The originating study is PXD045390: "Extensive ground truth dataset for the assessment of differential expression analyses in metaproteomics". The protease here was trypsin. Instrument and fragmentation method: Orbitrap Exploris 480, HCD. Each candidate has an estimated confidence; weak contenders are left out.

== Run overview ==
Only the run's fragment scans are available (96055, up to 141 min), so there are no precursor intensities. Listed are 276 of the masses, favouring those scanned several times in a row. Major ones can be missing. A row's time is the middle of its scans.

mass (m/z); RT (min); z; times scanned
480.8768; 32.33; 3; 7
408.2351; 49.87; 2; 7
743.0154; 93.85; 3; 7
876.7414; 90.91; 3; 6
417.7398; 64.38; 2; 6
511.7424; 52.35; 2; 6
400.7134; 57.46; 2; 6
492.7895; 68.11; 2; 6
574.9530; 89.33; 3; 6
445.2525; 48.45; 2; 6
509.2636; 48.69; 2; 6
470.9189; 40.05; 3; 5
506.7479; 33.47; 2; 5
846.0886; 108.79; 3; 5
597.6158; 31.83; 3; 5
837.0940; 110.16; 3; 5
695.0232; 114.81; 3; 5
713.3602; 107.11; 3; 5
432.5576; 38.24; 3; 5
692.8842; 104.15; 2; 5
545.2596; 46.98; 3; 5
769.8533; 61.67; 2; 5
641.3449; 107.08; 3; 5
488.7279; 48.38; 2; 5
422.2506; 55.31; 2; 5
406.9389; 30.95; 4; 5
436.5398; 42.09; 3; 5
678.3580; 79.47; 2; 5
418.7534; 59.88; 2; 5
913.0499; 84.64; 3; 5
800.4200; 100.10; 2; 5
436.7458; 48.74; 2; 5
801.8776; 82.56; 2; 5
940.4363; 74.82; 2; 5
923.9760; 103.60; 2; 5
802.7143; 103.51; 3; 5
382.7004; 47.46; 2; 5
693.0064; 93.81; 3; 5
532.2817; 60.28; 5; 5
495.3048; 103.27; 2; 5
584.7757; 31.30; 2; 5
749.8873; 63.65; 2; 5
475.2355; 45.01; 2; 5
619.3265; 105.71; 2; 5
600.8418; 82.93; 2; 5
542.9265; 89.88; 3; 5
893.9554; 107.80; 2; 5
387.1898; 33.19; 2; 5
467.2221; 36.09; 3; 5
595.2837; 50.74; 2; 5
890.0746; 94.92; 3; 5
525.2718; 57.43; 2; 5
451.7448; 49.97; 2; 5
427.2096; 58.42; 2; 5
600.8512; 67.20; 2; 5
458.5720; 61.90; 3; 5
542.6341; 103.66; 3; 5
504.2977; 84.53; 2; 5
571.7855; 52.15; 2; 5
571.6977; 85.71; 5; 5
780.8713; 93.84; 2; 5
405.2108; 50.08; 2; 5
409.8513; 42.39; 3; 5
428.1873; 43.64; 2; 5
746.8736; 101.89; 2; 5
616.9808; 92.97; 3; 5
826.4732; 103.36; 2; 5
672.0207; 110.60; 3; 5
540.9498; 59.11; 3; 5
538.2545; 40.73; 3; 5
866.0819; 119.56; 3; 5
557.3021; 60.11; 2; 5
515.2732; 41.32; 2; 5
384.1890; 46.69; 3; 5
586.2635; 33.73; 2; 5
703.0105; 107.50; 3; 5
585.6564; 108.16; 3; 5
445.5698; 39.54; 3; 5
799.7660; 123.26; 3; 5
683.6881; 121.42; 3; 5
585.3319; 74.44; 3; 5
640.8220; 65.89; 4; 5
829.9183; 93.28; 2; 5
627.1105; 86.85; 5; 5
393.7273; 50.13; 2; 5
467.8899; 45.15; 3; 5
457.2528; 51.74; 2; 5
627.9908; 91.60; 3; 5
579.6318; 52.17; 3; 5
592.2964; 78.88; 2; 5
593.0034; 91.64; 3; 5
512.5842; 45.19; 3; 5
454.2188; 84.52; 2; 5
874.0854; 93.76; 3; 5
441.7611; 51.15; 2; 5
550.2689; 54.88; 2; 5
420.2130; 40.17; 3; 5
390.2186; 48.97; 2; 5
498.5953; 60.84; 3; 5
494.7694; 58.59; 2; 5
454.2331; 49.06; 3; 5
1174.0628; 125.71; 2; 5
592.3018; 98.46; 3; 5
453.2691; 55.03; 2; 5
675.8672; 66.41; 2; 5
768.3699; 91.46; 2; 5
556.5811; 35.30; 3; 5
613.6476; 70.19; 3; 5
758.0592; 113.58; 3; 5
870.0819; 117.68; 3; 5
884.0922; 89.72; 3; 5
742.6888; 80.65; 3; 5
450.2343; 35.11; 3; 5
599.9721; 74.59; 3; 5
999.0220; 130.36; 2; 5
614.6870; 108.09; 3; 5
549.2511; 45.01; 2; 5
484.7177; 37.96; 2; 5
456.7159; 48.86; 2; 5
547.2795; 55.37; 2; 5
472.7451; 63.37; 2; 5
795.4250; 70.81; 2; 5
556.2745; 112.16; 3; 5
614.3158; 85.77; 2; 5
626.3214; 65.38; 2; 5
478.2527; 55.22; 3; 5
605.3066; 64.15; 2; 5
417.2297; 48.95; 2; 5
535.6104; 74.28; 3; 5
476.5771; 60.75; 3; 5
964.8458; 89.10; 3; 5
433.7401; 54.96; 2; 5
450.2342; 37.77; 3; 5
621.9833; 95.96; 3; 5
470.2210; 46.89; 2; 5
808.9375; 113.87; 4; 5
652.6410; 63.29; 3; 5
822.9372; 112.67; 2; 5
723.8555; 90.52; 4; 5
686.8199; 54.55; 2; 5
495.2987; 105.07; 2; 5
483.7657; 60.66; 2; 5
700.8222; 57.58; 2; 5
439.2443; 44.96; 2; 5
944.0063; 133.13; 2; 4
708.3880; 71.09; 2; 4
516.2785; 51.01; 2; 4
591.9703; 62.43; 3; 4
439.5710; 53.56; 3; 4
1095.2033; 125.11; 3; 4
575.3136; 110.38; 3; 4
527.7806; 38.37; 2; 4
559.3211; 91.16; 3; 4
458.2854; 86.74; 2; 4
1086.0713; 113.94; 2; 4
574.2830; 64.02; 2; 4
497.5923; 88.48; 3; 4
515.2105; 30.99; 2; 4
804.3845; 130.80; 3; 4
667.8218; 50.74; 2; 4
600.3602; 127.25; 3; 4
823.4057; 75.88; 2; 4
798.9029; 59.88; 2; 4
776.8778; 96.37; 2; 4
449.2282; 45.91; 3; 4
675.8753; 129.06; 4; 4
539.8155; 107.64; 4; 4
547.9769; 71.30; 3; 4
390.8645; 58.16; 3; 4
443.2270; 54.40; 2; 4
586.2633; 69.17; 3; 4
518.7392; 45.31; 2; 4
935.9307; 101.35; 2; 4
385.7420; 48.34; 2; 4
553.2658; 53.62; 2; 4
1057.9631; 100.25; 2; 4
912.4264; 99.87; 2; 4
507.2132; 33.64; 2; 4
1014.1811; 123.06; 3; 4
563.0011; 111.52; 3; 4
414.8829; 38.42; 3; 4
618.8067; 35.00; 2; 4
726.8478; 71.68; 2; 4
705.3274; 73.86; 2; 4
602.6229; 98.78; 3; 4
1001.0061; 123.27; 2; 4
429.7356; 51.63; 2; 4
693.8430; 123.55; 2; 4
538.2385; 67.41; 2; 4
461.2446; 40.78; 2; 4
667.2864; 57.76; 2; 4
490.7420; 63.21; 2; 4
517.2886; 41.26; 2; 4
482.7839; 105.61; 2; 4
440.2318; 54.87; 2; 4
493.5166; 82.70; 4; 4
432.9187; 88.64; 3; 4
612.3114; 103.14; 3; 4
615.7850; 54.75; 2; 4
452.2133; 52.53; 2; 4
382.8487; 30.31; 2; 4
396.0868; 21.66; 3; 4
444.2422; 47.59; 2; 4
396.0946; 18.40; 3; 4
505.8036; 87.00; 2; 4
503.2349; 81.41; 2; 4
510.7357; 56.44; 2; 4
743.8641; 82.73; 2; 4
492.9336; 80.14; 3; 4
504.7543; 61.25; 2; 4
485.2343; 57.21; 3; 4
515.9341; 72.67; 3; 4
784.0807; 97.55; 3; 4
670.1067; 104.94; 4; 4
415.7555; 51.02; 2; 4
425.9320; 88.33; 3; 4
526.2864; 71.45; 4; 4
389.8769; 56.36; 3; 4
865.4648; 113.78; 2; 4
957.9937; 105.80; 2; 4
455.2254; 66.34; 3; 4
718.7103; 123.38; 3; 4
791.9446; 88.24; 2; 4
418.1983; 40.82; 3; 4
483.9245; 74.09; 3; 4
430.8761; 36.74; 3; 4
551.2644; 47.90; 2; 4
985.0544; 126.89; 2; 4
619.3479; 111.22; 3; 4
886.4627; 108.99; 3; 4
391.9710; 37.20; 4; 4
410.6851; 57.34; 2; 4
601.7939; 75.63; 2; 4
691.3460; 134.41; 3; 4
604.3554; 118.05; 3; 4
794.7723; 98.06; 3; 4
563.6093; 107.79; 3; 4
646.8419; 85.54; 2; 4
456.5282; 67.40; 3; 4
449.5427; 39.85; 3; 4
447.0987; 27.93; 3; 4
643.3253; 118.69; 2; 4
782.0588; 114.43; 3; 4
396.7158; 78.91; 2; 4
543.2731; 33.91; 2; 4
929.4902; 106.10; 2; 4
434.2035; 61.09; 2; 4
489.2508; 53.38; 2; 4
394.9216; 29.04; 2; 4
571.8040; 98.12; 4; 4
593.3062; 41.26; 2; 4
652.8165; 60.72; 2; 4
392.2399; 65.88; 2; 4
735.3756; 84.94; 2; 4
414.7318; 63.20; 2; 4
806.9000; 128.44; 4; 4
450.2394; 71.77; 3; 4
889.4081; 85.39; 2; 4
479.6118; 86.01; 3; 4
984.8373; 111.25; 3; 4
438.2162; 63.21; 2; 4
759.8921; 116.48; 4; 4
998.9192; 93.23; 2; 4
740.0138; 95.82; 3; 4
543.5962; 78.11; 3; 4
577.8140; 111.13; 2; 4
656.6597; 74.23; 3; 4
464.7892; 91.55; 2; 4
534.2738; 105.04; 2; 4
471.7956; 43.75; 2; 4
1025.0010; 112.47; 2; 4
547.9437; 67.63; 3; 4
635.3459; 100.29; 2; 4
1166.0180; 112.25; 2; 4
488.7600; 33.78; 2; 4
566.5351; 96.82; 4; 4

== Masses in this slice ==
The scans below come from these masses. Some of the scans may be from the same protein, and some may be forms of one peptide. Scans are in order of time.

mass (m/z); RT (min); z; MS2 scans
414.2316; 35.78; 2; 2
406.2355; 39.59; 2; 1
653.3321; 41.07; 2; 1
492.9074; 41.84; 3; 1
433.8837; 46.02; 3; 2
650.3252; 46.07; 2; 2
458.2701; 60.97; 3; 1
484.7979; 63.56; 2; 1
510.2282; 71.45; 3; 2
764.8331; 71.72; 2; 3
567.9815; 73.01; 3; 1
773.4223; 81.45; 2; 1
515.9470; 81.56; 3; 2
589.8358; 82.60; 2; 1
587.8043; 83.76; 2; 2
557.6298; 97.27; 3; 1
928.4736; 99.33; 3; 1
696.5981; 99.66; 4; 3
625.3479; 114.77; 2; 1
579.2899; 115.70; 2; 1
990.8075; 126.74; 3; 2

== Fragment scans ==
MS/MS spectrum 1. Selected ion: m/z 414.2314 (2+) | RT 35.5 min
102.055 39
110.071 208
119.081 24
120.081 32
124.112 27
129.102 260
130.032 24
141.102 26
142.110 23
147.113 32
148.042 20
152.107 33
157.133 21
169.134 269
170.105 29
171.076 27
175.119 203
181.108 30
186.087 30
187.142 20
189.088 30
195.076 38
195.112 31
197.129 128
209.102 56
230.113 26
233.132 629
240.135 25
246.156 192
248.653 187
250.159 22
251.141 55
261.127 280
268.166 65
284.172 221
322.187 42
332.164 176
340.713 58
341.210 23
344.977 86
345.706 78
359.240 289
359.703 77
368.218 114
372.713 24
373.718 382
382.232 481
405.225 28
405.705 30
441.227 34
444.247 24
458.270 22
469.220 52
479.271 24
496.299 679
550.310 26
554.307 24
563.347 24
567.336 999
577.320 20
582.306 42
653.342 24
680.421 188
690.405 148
Fragment annotation: {"y1 +R": 175.12, "y2 +A": 246.16, "y3 +I": 359.24, "y4 +H": 496.30, "y4^2": 248.65, "y5 +A": 567.34, "y5^2": 284.17, "y6 +L": 680.42, "y6^2": 340.71, "b2 +M[Oxidation]L": 261.13, "b3 +A": 332.16, "b4 +H": 469.22, "b5 +I": 582.31, "b6 +A": 653.34, "y4-NH3": 479.27, "y5-NH3": 550.31, "b2-CH4SO": 197.13, "b3-CH4SO": 268.17, "a2": 233.13, "a4": 441.23, "precursor-CH4SO^2": 382.23, "precursor-H2O^2": 405.23, "internal-AH-CO": 181.11, "internal-AH": 209.10, "internal-LAH": 322.19, "imm. H": 110.07}
Candidate: M[Oxidation]LAHIAR
Conf.: 99%

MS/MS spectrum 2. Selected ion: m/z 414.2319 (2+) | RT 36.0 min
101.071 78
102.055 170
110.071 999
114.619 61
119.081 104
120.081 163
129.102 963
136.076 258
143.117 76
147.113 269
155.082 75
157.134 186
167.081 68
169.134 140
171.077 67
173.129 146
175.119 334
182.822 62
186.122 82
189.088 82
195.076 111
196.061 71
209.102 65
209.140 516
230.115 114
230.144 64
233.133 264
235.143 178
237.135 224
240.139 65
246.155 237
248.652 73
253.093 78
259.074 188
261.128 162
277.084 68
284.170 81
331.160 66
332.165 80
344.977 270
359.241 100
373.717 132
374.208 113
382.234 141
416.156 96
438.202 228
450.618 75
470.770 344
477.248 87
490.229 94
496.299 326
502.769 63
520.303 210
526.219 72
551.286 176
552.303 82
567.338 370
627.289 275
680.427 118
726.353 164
Same precursor as scan 1. Shared peaks include that scan's y1, y2, y3, y4, y4^2, y5, y5^2 and y6.
Fragment annotation: {"y1 +R": 175.12, "y2 +A": 246.16, "y3 +I": 359.24, "y4 +H": 496.30, "y4^2": 248.65, "y5 +A": 567.34, "y5^2": 284.17, "y6 +L": 680.43, "b2 +M[Oxidation]L": 261.13, "b3 +A": 332.17, "y4-NH3^2": 240.14, "a2": 233.13, "precursor-CH4SO^2": 382.23, "imm. H": 110.07}
Candidate: M[Oxidation]LAHIAR
Conf.: 99%

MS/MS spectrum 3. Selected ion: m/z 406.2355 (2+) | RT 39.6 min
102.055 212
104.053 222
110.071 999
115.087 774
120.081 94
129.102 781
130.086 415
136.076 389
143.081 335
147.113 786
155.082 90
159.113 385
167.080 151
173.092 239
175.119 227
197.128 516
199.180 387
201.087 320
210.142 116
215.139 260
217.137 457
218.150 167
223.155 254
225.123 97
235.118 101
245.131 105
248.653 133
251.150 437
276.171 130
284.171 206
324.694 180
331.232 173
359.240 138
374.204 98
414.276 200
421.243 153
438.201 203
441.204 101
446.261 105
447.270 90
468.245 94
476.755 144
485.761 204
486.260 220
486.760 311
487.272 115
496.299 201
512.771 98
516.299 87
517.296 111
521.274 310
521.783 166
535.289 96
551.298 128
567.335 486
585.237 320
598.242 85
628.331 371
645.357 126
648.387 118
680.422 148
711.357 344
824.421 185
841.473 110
Compared with scan 1, this peptide measures about 15.99 Da lighter. Recurring here: that scan's y1, y3, y4, y4^2, y5, y5^2 and y6. Shifted by that mass: that scan's b2 to 245.13.
Fragment annotation: {"y1 +R": 175.12, "y3 +IA": 359.24, "y4 +H": 496.30, "y4^2": 248.65, "y5 +A": 567.34, "y5^2": 284.17, "y6 +L": 680.42, "b2 +ML": 245.13, "a2": 217.14, "imm. M": 104.05, "imm. H": 110.07}
Candidate: MLAHIAR
Conf.: 98%

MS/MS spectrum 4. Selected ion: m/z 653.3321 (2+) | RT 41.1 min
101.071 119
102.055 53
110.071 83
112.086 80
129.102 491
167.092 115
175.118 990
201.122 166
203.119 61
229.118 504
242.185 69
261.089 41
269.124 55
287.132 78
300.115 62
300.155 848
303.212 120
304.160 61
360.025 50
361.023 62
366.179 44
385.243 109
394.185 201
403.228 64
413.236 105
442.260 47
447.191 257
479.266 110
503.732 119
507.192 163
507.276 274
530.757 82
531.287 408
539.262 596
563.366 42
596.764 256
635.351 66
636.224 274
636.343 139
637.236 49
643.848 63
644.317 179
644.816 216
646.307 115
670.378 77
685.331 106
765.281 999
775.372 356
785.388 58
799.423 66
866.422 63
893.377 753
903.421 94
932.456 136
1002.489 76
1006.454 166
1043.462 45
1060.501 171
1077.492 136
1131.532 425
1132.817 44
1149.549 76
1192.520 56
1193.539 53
Fragment annotation: {"y1 +R": 175.12, "y2 +E": 304.16, "y3 +V": 403.23, "y4 +Q": 531.29, "y5 +D": 646.31, "b2 +VE": 229.12, "b6": 775.37, "b7 +Q": 903.42, "b8 +V": 1002.49, "b9 +E": 1131.53, "y2-NH3": 287.13, "y6-NH3": 785.39, "y7-NH3": 932.46, "y8-NH3": 1060.50, "y8-NH3^2": 530.76, "a2": 201.12, "precursor-H2O^2": 644.32, "precursor-NH3^2": 644.82, "imm. Q": 101.07, "imm. E": 102.06, "imm. R-NH3": 112.09}
Candidate: VEQFRDQVER
Conf.: 95%
Apparently also in the isolation window: IDALKEEGC[Carbamidomethyl]DR, charge 2, m/z 653.31; its peaks: b3 300.16, b4 413.24, y4 507.19, b6 670.38, y6 765.28, y7 893.38, y8 1006.45, y9 1077.49, y10 1192.52

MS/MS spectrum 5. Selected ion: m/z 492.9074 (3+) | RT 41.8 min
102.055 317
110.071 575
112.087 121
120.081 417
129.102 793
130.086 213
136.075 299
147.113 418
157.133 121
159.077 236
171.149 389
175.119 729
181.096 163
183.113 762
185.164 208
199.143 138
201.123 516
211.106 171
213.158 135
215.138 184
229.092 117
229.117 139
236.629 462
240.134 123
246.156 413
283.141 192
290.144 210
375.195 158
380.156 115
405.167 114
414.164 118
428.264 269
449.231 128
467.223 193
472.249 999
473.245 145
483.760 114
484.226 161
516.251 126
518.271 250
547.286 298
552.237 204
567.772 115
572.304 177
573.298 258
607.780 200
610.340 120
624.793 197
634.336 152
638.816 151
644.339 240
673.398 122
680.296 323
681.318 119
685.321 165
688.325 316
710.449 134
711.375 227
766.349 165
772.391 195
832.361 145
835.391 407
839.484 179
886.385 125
Fragment annotation: {"y1 +R": 175.12, "y2 +A": 246.16, "y3 +E": 375.20, "y4 +P": 472.25, "y4^2": 236.63, "y5 +T": 573.30, "y6 +D": 688.33, "y7 +F": 835.39, "y10^2 +NGK": 567.77, "y11^2 +N": 624.79, "b2 +EV": 229.12, "y8-H2O^2": 473.25, "b2-H2O": 211.11, "a1": 102.06, "a2": 201.12, "imm. R-NH3": 112.09, "imm. F": 120.08}
Candidate: EVNNGKFDTPEAR
Conf.: 99%

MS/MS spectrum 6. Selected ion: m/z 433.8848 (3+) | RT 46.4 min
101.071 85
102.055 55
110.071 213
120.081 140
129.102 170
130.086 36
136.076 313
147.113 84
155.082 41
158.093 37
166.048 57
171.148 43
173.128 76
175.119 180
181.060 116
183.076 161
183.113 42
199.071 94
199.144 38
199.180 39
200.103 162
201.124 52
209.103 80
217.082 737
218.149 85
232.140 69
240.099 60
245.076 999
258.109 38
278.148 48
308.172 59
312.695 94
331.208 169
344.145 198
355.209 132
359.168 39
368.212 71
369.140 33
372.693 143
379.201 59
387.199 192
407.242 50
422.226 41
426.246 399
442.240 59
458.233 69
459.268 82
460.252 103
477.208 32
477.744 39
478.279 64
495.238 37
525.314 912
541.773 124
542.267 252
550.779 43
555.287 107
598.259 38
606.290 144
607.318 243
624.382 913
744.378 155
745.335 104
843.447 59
Fragment annotation: {"y1 +R": 175.12, "y3 +GV": 331.21, "y4 +E": 460.25, "y5 +F": 607.32, "y6 +H": 744.38, "y6^2": 372.69, "y7 +V": 843.45, "y7^2": 422.23, "y9^2 +QE": 550.78, "b2 +AQ": 200.10, "y1-NH3": 158.09, "y4-H2O": 442.24, "y8-H2O^2": 477.74, "y9-H2O^2": 541.77, "y9-NH3^2": 542.27, "y10-NH3^2": 606.29, "b2-NH3": 183.08, "imm. Q": 101.07, "imm. E": 102.06, "imm. H": 110.07, "imm. F": 120.08}
Candidate: AQQEVHFEGVR
Conf.: 99%

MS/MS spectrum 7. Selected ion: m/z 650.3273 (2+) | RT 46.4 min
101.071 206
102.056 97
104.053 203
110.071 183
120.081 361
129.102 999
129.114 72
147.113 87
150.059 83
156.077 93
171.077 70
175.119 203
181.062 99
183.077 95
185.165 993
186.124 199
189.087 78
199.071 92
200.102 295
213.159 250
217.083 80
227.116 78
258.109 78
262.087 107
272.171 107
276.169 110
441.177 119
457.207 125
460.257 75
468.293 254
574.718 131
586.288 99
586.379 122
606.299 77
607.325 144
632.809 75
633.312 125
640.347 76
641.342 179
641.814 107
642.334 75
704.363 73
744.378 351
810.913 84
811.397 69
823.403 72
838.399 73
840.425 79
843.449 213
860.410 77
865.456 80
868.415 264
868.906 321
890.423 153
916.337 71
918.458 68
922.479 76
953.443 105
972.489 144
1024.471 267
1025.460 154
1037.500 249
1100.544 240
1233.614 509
Same neutral mass as scan 6, in a different charge state and at about the same time. Shared peaks include scan 6's b2, y1, y4, y5, y6 and y7.
Fragment annotation: {"y1 +R": 175.12, "y4 +EGV": 460.26, "y5 +F": 607.33, "y6 +H": 744.38, "y7 +V": 843.45, "y8 +E": 972.49, "y9 +Q": 1100.54, "b2 +AQ": 200.10, "b4 +QE": 457.21, "y10-NH3^2": 606.30, "b2-NH3": 183.08, "precursor-NH3^2": 641.81, "imm. Q": 101.07, "imm. E": 102.06, "imm. H": 110.07, "imm. F": 120.08, "imm. R": 129.11}
Candidate: AQQEVHFEGVR
Conf.: 99%

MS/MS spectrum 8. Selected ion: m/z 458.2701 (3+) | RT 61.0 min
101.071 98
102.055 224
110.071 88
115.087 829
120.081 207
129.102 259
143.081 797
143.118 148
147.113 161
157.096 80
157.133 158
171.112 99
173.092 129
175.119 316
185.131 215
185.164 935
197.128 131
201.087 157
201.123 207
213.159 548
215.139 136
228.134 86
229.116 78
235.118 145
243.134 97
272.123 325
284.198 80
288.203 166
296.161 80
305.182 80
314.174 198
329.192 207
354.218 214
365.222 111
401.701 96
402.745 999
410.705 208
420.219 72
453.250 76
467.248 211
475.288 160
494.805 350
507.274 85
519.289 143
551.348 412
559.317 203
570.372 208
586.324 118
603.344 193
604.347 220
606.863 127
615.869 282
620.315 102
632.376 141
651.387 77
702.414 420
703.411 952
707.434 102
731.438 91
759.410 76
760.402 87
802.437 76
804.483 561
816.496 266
Fragment annotation: {"y1 +R": 175.12, "y3 +PG": 329.19, "y5 +LK": 570.37, "y6 +H": 707.43, "y6^2": 354.22, "y7 +P": 804.48, "y7^2": 402.75, "y9^2 +AL": 494.81, "y10^2 +L": 551.35, "y11^2 +E": 615.87, "y12^2 +A": 651.39, "b2 +AA": 143.08, "b3 +E": 272.12, "y11-H2O^2": 606.86, "a2": 115.09, "imm. E": 102.06, "imm. H": 110.07}
Candidate: AAELALPHLKPGR
Conf.: 90%
Apparently also in the isolation window: VLVQGLTGK, charge 2, m/z 457.79; its peaks: y1 147.11, b2 213.16, y3 305.18, y5 475.29, y6 603.34, y7 702.41

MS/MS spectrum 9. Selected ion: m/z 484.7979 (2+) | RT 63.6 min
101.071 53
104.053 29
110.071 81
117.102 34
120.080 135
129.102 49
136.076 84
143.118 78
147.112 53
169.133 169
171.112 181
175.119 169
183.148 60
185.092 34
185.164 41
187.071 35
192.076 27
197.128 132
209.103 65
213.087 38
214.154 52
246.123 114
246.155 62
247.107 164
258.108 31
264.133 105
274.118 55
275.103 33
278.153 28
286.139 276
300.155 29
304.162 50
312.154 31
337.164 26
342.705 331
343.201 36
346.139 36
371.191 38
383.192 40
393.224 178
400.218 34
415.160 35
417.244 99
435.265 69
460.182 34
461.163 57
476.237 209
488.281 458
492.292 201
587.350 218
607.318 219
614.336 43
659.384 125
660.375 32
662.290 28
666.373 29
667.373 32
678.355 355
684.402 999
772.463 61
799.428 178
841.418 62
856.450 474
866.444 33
Fragment annotation: {"y1 +R": 175.12, "y2 +A": 246.16, "y6": 659.38, "y7 +I": 772.46, "y8^2 +P": 435.27, "b2 +VP": 197.13, "a2": 169.13}
Candidate: VPISNVIAR
Conf.: 85%
Alternative assignments: AVLPVIEAR picked at isotope +1, probability 5%
Apparently also in the isolation window: LGDPVALER, charge 2, m/z 485.27; its peaks: b2 171.11, b3 286.14, y2 304.16, b4 383.19, y3 417.24, y4 488.28, y5 587.35, y6 684.40, y7 799.43, y8 856.45

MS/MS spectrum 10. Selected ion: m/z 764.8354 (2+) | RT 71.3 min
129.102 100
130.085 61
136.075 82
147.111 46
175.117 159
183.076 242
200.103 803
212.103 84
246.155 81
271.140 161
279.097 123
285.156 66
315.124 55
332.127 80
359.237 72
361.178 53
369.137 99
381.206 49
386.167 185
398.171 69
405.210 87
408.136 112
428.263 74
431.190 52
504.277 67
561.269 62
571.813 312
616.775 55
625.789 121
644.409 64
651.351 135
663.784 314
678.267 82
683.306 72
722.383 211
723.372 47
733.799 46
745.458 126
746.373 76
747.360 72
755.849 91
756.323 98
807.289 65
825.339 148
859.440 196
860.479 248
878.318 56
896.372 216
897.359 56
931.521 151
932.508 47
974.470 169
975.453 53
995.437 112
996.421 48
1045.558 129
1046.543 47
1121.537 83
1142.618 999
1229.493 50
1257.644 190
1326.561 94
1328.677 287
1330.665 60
Fragment annotation: {"y1 +R": 175.12, "y3 +TE": 405.21, "y4 +V": 504.28, "y5 +F": 651.35, "y6 +A": 722.38, "y7 +H": 859.44, "y8 +D": 974.47, "y9 +F": 1121.54, "y9^2": 561.27, "y10^2 +E": 625.79, "y11^2 +D": 683.31, "b2 +YD": 279.10, "b3 +E": 408.14, "b6 +FDH": 807.29, "b7 +A": 878.32, "precursor-NH3^2": 756.32, "imm. Y": 136.08}
Candidate: YDEFDHAFVTER
Conf.: 99%
Apparently also in the isolation window: AQADPNADTTALLAR, charge 2, m/z 764.39; its peaks: b2 200.10, y2 246.16, b3 271.14, y3 359.24, b4 386.17, y6 644.41, y7 745.46, y8 860.48, y9 931.52, y10 1045.56, y11 1142.62, y12 1257.64, y13 1328.68

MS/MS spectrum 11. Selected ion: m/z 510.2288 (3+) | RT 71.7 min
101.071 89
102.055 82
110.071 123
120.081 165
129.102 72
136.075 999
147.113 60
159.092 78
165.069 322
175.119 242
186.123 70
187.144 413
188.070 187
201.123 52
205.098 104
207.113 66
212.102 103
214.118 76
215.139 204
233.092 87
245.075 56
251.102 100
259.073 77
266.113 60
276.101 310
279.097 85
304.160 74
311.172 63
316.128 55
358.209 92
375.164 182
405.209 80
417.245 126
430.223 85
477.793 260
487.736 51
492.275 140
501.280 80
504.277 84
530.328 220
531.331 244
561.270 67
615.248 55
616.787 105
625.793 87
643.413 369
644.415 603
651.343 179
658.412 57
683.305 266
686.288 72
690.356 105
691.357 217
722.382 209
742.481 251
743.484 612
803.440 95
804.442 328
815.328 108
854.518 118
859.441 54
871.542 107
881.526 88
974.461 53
The same neutral mass as scan 10, in a different charge state and at about the same time. The peaks in common include that scan's y4, y5, y6, y7, y8, y9^2, y10^2 and y11^2.
Fragment annotation: {"y1 +R": 175.12, "y2 +E": 304.16, "y3 +T": 405.21, "y4 +V": 504.28, "y5 +F": 651.34, "y6 +A": 722.38, "y7 +H": 859.44, "y7^2": 430.22, "y8 +D": 974.46, "y8^2": 487.74, "y9^2 +F": 561.27, "y10^2 +E": 625.79, "y11^2 +D": 683.31, "b2 +YD": 279.10, "y10-H2O^2": 616.79, "a2": 251.10, "imm. E": 102.06, "imm. H": 110.07, "imm. F": 120.08, "imm. Y": 136.08}
Candidate: YDEFDHAFVTER
Conf.: 99%
Apparently also in the isolation window: M[Oxidation]QVILLER, charge 2, m/z 509.29; its peaks: b2 276.10, y3 417.25, y4 530.33, y5 643.41, y6 742.48

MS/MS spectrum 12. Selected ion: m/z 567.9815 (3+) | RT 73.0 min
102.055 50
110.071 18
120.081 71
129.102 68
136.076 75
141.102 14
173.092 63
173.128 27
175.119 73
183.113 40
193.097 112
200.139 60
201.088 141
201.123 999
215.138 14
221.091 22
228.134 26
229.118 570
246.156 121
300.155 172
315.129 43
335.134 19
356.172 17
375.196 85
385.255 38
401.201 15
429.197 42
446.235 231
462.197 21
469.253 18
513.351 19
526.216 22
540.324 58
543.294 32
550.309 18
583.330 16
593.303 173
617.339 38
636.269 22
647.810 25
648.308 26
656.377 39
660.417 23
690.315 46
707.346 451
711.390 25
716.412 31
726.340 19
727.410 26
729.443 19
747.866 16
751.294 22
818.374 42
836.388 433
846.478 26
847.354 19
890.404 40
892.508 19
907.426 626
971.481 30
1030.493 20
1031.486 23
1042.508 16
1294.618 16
Fragment annotation: no ion series assigned
Candidate: not identified
Seems to contain ions of: DLAENFAEAR, charge 2, m/z 568.27; its peaks: y1 175.12, b2 229.12, y2 246.16, b3 300.16, y3 375.20, b4 429.20, y4 446.24, y5 593.30, y6 707.35, y7 836.39, y8 907.43

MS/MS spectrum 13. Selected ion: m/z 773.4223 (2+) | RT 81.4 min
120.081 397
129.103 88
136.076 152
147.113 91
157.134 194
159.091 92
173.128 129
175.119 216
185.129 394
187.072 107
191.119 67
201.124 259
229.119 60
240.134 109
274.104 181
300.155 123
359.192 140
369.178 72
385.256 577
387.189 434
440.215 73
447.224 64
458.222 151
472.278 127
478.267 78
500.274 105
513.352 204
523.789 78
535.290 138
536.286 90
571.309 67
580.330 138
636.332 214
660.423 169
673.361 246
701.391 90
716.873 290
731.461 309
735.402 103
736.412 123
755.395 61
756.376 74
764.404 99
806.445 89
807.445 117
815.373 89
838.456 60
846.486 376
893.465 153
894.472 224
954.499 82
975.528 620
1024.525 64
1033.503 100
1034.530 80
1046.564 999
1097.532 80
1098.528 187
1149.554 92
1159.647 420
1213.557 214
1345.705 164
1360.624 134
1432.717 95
Fragment annotation: {"y1 +R": 175.12, "y3 +PL": 385.26, "y4 +K": 513.35, "y5 +F": 660.42, "y6 +A": 731.46, "y7 +D": 846.49, "y8 +E": 975.53, "y9 +A": 1046.56, "y9^2": 523.79, "y10 +L": 1159.65, "y10^2": 580.33, "y12 +GE": 1345.71, "y12^2": 673.36, "y13^2 +S": 716.87, "b2 +LS": 201.12, "b4 +GE": 387.19, "b5 +L": 500.27, "b6 +A": 571.31, "b8 +ED": 815.37, "y11-NH3^2": 636.33, "b3-H2O": 240.13, "b4-H2O": 369.18, "a2": 173.13, "a4": 359.19, "a5": 472.28, "precursor-H2O^2": 764.40, "internal-GE": 187.07, "internal-SGE": 274.10, "internal-GEL": 300.16, "imm. F": 120.08}
Candidate: LSGELAEDAFKPLR
Conf.: 90%
Apparently also in the isolation window: IAFDGM[Oxidation]SAVTGPYAK, charge 2, m/z 772.38; its peaks: y1 147.11, b2 185.13, b4 447.22, y4 478.27, y5 535.29, y7 735.40, y8 806.45, y11 1097.53

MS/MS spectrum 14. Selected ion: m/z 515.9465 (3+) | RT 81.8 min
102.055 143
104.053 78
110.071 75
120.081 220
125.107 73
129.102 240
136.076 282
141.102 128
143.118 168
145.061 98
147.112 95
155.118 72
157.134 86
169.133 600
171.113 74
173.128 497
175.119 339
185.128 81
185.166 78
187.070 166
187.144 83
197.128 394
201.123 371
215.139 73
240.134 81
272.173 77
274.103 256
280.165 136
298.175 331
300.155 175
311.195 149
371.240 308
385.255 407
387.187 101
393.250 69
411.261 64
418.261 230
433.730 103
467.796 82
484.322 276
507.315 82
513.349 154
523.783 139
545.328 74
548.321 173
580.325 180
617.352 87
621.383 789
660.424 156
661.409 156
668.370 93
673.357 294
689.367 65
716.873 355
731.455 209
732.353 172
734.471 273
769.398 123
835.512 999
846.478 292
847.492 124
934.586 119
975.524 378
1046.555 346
The same neutral mass as scan 13, in a different charge state and at about the same time. Recurring here: scan 13's y6, y7, y8, y9, y9^2, y10^2, y12^2 and y13^2.
Fragment annotation: {"y1 +R": 175.12, "y3 +PL": 385.26, "y4 +K": 513.35, "y5 +F": 660.42, "y6 +A": 731.46, "y7 +D": 846.48, "y8 +E": 975.52, "y9 +A": 1046.56, "y9^2": 523.78, "y10^2 +L": 580.33, "y12^2 +GE": 673.36, "y13^2 +S": 716.87, "b2 +LS": 201.12, "b4 +GE": 387.19, "b3-H2O": 240.13, "a2": 173.13, "internal-SGE": 274.10, "internal-GEL": 300.16, "imm. E": 102.06, "imm. F": 120.08}
Candidate: LSGELAEDAFKPLR
Conf.: 99%

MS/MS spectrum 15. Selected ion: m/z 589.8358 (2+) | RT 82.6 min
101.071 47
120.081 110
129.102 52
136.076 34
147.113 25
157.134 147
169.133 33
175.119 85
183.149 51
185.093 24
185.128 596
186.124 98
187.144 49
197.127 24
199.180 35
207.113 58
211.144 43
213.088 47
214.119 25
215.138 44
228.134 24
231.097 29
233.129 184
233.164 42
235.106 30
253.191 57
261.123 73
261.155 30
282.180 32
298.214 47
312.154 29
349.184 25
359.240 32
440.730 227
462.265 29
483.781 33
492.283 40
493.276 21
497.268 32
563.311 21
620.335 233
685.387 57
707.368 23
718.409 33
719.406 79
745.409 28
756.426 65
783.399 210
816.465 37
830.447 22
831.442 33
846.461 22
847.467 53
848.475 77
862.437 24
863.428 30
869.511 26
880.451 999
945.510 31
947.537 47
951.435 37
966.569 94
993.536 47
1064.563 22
Fragment annotation: {"y1 +R": 175.12, "y3 +SS": 349.18, "y4 +L": 462.27, "y5 +T": 563.31, "y6 +G": 620.34, "y7 +Y": 783.40, "y8 +P": 880.45, "y8^2": 440.73, "y9 +I": 993.54, "y9^2": 497.27, "y10 +A": 1064.56, "b2 +IA": 185.13, "b3 +I": 298.21, "y8-H2O": 862.44, "y8-NH3": 863.43, "a2": 157.13, "internal-IP-CO": 183.15, "internal-TL-CO": 187.14, "internal-TL-H2O": 197.13, "internal-IP": 211.14, "internal-TL": 215.14, "internal-PY-CO": 233.13, "internal-PY": 261.12, "internal-AIP": 282.18, "imm. Y": 136.08}
Candidate: IAIPYGTLSSR picked at isotope +1
Conf.: 99%

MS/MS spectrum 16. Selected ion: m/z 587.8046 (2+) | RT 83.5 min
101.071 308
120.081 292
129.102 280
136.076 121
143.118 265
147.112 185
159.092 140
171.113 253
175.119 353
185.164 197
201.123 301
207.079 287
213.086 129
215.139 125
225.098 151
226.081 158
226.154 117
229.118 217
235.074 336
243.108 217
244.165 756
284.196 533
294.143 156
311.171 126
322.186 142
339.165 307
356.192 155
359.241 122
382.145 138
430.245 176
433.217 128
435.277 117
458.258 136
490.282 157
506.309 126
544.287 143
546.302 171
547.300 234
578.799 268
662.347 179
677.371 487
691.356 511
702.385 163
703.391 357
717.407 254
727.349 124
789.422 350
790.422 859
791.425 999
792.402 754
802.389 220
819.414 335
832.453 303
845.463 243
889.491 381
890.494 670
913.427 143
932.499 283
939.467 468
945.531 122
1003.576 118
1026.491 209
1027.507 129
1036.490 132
Fragment annotation: {"y1 +K": 147.11, "y2 +P": 244.17, "y3 +W": 430.25, "y4 +N": 544.29, "y5 +F": 691.36, "y6 +Q": 819.41, "y7 +L": 932.50, "b2 +QN": 243.11, "b3 +L": 356.19, "y1-H2O": 129.10, "y2-H2O": 226.15, "y6-NH3": 802.39, "b2-H2O": 225.10, "b2-NH3": 226.08, "b3-NH3": 339.17, "b6-H2O": 727.35, "b7-H2O": 913.43, "a1": 101.07, "precursor-H2O^2": 578.80, "imm. F": 120.08, "imm. W": 159.09}
Candidate: QNLQFNWPK
Conf.: 99%
Apparently also in the isolation window: GLIVSGVLSGNR, charge 2, m/z 586.34; its peaks: b2 171.11, y1 175.12, b3 284.20, y4 433.22, y5 546.30, y7 702.39, y8 789.42

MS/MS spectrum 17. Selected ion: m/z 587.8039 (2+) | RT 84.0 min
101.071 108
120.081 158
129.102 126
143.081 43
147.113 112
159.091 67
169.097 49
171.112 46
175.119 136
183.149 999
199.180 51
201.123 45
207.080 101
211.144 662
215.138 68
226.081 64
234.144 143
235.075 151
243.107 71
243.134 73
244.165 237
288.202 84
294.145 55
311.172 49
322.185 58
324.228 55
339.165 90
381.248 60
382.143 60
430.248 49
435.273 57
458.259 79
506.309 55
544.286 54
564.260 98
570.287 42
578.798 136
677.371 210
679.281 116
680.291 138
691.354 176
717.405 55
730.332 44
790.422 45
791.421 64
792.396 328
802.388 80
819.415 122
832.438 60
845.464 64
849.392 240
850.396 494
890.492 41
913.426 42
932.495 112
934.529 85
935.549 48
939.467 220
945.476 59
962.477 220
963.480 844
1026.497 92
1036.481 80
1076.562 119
Same precursor as scan 16 and at about the same time. Shared peaks include scan 16's b2, y1, y2, y3, y4, y5, y6 and y7.
Fragment annotation: {"y1 +K": 147.11, "y2 +P": 244.17, "y3 +W": 430.25, "y4 +N": 544.29, "y5 +F": 691.35, "y6 +Q": 819.42, "y7 +L": 932.50, "b2 +QN": 243.11, "y1-H2O": 129.10, "y6-NH3": 802.39, "b2-NH3": 226.08, "b3-NH3": 339.17, "b7-H2O": 913.43, "a1": 101.07, "precursor-H2O^2": 578.80, "imm. F": 120.08, "imm. W": 159.09}
Candidate: QNLQFNWPK
Conf.: 99%

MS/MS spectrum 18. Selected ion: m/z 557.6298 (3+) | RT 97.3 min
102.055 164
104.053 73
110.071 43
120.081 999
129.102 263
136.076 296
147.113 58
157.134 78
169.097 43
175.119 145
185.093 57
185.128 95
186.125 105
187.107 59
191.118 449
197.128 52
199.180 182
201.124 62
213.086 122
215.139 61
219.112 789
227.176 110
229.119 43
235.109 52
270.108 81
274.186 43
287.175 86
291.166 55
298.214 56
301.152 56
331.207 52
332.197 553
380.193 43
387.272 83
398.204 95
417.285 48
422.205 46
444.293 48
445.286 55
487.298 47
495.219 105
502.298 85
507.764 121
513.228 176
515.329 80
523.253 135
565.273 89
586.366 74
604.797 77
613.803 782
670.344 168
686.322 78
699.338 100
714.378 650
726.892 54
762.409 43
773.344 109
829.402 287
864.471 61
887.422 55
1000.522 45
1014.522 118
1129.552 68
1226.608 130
Fragment annotation: {"y1 +R": 175.12, "y2 +V": 274.19, "y3 +L": 387.27, "y4 +D": 502.30, "y7 +DPD": 829.40, "y9 +GK": 1014.52, "y9^2": 507.76, "y10 +D": 1129.55, "y10^2": 565.27, "y11 +P": 1226.61, "y11^2": 613.80, "y12^2 +L": 670.34, "y13^2 +L": 726.89, "y14^2 +A": 762.41, "b2 +FA": 219.11, "b3 +L": 332.20, "b4 +L": 445.29, "b7 +PDG": 714.38, "b13^2": 699.34, "y11-H2O^2": 604.80, "a2": 191.12, "a4": 417.29, "internal-AL-CO": 157.13, "internal-PD-CO": 185.09, "internal-AL": 185.13, "internal-GK": 186.13, "internal-LL-CO": 199.18, "internal-DL-CO": 201.12, "internal-PD": 213.09, "internal-LL": 227.18, "internal-DL": 229.12, "internal-PDG": 270.11, "internal-ALL": 298.21, "internal-DGK": 301.15, "internal-PDGK": 398.20, "internal-PDGKD": 513.23, "imm. F": 120.08}
Candidate: FALLPDGKDPDDLVR
Conf.: 99%
Apparently also in the isolation window: MPLIEDAESYTMSGK, charge 3, m/z 557.92; its peaks: y1 147.11, y3 291.17, y4 422.21, y5 523.25, y7 773.34

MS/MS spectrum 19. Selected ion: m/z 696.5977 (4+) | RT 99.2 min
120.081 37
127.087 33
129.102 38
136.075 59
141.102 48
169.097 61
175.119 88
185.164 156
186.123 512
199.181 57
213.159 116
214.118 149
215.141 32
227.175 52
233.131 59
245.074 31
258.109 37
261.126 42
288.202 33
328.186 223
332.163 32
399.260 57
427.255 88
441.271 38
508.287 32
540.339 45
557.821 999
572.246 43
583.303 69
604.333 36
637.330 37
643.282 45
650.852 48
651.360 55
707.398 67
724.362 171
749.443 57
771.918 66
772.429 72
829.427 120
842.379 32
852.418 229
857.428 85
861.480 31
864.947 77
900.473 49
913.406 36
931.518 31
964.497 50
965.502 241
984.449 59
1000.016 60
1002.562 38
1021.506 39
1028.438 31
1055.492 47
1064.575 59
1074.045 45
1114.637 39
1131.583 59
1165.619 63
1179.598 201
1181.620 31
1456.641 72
Fragment annotation: {"y1 +R": 175.12, "y2 +L": 288.20, "y7": 861.48, "y9 +PR": 1114.64, "y9^2": 557.82, "y11^2 +AD": 650.85, "y12^2 +I": 707.40, "y13^2 +E": 771.92, "y14^2 +D": 829.43, "y15^2 +A": 864.95, "y16^2 +A": 900.47, "y18^2 +GA": 964.50, "y19^2 +A": 1000.02, "y24^3": 857.43, "b2 +NV": 214.12, "b9": 913.41, "b10 +A": 984.45, "b11 +A": 1055.49, "a2": 186.12, "internal-IL-CO": 199.18, "internal-IL": 227.18, "internal-DE": 245.07, "internal-AAD": 258.11, "imm. F": 120.08, "imm. Y": 136.08, "y11^2 isotope": 651.36}
Candidate: NVTADHFAGAAADEIADPRPYAEILR
Conf.: 99%
Apparently also in the isolation window: VLDVLQSEGYIR, charge 2, m/z 696.38; its peaks: b2 213.16, b3 328.19, b4 427.26, y4 508.29, b5 540.34, y5 637.33, y6 724.36, y7 852.42, y8 965.50, y9 1064.58, y10 1179.60

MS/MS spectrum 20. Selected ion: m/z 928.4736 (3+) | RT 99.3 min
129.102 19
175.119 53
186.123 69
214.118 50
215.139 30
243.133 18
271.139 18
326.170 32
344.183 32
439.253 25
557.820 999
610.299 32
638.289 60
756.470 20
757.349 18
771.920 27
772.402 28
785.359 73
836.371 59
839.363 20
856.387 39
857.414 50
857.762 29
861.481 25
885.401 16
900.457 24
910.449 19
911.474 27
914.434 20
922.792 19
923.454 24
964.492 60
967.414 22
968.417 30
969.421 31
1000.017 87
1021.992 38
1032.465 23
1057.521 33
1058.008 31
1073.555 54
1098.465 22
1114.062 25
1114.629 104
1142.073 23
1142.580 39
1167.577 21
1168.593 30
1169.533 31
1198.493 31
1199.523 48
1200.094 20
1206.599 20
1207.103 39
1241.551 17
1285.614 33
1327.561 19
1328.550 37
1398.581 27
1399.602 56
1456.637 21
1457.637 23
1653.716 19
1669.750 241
The same neutral mass as scan 19, at another charge and at about the same time. The peaks in common include scan 19's y1, y7, y9, y9^2, y13^2, y16^2, y18^2 and y19^2.
Fragment annotation: {"y1 +R": 175.12, "y7": 861.48, "y9 +PR": 1114.63, "y9^2": 557.82, "y13^2": 771.92, "y16^2 +AAD": 900.46, "y18^2 +GA": 964.49, "y19^2 +A": 1000.02, "y20^2 +F": 1073.56, "y21^2 +H": 1142.07, "y24^2 +TAD": 1285.61, "b2 +NV": 214.12, "b6": 638.29, "b7 +F": 785.36, "b8 +A": 856.39, "b13": 1241.55, "b17": 1669.75, "b8-NH3": 839.36, "b10-NH3": 967.41, "a2": 186.12, "precursor-NH3^3": 922.79, "internal-EI-CO": 215.14, "internal-EI": 243.13, "internal-AGAA": 271.14, "y21^2 isotope": 1142.58}
Candidate: NVTADHFAGAAADEIADPRPYAEILR
Conf.: 90%

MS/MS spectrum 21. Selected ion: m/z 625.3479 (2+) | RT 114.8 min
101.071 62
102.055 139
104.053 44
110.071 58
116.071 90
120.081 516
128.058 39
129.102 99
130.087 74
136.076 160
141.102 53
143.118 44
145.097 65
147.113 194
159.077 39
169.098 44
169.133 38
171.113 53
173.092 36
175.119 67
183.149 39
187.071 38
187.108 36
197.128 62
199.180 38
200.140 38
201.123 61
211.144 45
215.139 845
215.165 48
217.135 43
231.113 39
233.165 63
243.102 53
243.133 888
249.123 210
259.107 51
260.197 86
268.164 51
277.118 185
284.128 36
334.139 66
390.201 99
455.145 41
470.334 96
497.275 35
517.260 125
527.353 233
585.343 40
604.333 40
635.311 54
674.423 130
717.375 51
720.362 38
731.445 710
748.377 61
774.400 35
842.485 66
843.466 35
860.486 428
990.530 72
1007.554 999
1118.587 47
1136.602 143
Fragment annotation: {"y1 +K": 147.11, "y2 +I": 260.20, "y4 +PL": 470.33, "y5 +G": 527.35, "y6 +F": 674.42, "y7 +G": 731.45, "y8 +E": 860.49, "y9 +F": 1007.55, "y10 +E": 1136.60, "b2 +LE": 243.13, "b3 +F": 390.20, "y1-H2O": 129.10, "y1-NH3": 130.09, "y8-NH3": 843.47, "y9-NH3": 990.53, "y10-H2O": 1118.59, "a2": 215.14, "internal-EG-CO": 159.08, "internal-PL-CO": 183.15, "internal-EG": 187.07, "internal-PL": 211.14, "internal-EF-CO": 249.12, "internal-EF-H2O": 259.11, "internal-GPL": 268.16, "internal-EF": 277.12, "internal-FEG": 334.14, "imm. E": 102.06, "imm. F": 120.08}
Candidate: LEFEGFGPLIK
Conf.: 99%

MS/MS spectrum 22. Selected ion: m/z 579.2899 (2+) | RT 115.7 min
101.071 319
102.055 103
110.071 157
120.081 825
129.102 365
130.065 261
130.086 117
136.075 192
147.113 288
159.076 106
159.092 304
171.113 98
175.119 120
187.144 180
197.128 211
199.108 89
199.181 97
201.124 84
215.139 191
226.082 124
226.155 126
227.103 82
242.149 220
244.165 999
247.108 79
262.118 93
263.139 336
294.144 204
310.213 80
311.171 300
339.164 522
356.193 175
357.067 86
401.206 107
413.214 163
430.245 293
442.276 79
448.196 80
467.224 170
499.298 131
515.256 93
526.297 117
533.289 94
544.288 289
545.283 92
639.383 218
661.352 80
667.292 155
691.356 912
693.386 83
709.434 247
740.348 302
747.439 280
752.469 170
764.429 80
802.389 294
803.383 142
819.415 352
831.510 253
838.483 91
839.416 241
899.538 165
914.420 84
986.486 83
Relative to scan 17, this peptide measures about 17.03 Da lighter. The peaks in common include that scan's y1, y2, y3, y4, y5 and y6. Moved by the same mass: that scan's b2 to 226.08.
Fragment annotation: {"y1 +K": 147.11, "y2 +P": 244.17, "y3 +W": 430.25, "y4 +N": 544.29, "y5 +F": 691.36, "y6 +Q": 819.42, "b2 +[Gln->pyro-Glu]-QN": 226.08, "b3 +L": 339.16, "b4 +Q": 467.22, "b7 +FNW": 914.42, "y1-H2O": 129.10, "y1-NH3": 130.09, "y2-H2O": 226.16, "y3-NH3": 413.21, "y6-NH3": 802.39, "y8-NH3^2": 515.26, "a3": 311.17, "internal-LQ": 242.15, "internal-FN": 262.12, "internal-NLQ": 356.19, "internal-FNW": 448.20, "imm. Q": 101.07, "imm. F": 120.08, "imm. W": 159.09}
Candidate: [Gln->pyro-Glu]-QNLQFNWPK
Conf.: 99%

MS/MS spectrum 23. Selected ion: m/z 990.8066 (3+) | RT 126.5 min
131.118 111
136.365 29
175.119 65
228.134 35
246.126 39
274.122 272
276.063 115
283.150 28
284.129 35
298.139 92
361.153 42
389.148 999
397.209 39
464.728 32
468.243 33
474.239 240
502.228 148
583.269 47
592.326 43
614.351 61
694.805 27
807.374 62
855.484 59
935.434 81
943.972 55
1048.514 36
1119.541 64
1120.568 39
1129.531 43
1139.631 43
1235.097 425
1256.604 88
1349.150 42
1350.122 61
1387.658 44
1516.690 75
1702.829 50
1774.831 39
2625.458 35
Fragment annotation: {"y1 +R": 175.12, "y7": 807.37, "y8 +Q": 935.43, "y9 +L": 1048.51, "y10 +A": 1119.54, "y11 +H": 1256.60, "y12 +M": 1387.66, "y13 +E": 1516.69, "y15 +SV": 1702.83, "y17^2 +LA": 943.97, "y23^2": 1235.10, "y25^2 +DI": 1349.15, "b2 +LC[Carbamidomethyl]": 274.12, "b3 +D": 389.15, "b4 +I": 502.23, "a2": 246.13, "a3": 361.15, "a4": 474.24, "internal-C[Carbamidomethyl]D": 276.06, "internal-IPDA": 397.21, "internal-PDALA": 468.24, "internal-PDALAD": 583.27}
Candidate: LC[Carbamidomethyl]DIPDALADLASVEMHALQTSGNC[Carbamidomethyl]IR
Conf.: 99%

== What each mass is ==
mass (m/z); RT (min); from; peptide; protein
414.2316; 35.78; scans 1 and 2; M[Oxidation]LAHIAR; cysI
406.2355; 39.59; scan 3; MLAHIAR; cysI
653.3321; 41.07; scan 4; VEQFRDQVER; cysI
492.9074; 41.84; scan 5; EVNNGKFDTPEAR; dnaG
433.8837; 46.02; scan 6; AQQEVHFEGVR; dnaG
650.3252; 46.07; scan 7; AQQEVHFEGVR; dnaG
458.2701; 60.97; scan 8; AAELALPHLKPGR; dnaG
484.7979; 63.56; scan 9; VPISNVIAR; dnaG
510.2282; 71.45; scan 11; YDEFDHAFVTER; cysI
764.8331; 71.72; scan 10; YDEFDHAFVTER; cysI
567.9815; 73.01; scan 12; not assigned; -
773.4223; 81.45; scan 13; LSGELAEDAFKPLR; cysI
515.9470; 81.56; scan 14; LSGELAEDAFKPLR; cysI
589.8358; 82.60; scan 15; IAIPYGTLSSR picked at isotope +1; cysI
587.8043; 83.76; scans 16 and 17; QNLQFNWPK; cysI
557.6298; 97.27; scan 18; FALLPDGKDPDDLVR; dnaG
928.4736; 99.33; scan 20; NVTADHFAGAAADEIADPRPYAEILR; cysI
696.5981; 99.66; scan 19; NVTADHFAGAAADEIADPRPYAEILR; cysI
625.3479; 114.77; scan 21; LEFEGFGPLIK; dnaG
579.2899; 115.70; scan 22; [Gln->pyro-Glu]-QNLQFNWPK; cysI
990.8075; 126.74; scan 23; LC[Carbamidomethyl]DIPDALADLASVEMHALQTSGNC[Carbamidomethyl]IR; cysI

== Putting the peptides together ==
- Scans 1, 2, 3, 4, 10, 11, 13, 14, 15, 16, 17, 19, 20, 22 and 23: 8 peptides of Sulfite reductase (cysI, Q1MGY5, Rhizobium johnstonii). These scans cover residues 4-25, 27-40, 56-66, 70-76 and 89-150 of its 556 residues.
- Scans 5, 6, 7, 8, 9, 18 and 21: 6 peptides of DNA primase (dnaG, Q1MDT1, Rhizobium johnstonii). These scans cover residues 15-23, 334-346, 350-364, 389-401, 556-566 and 635-645 of its 669 residues.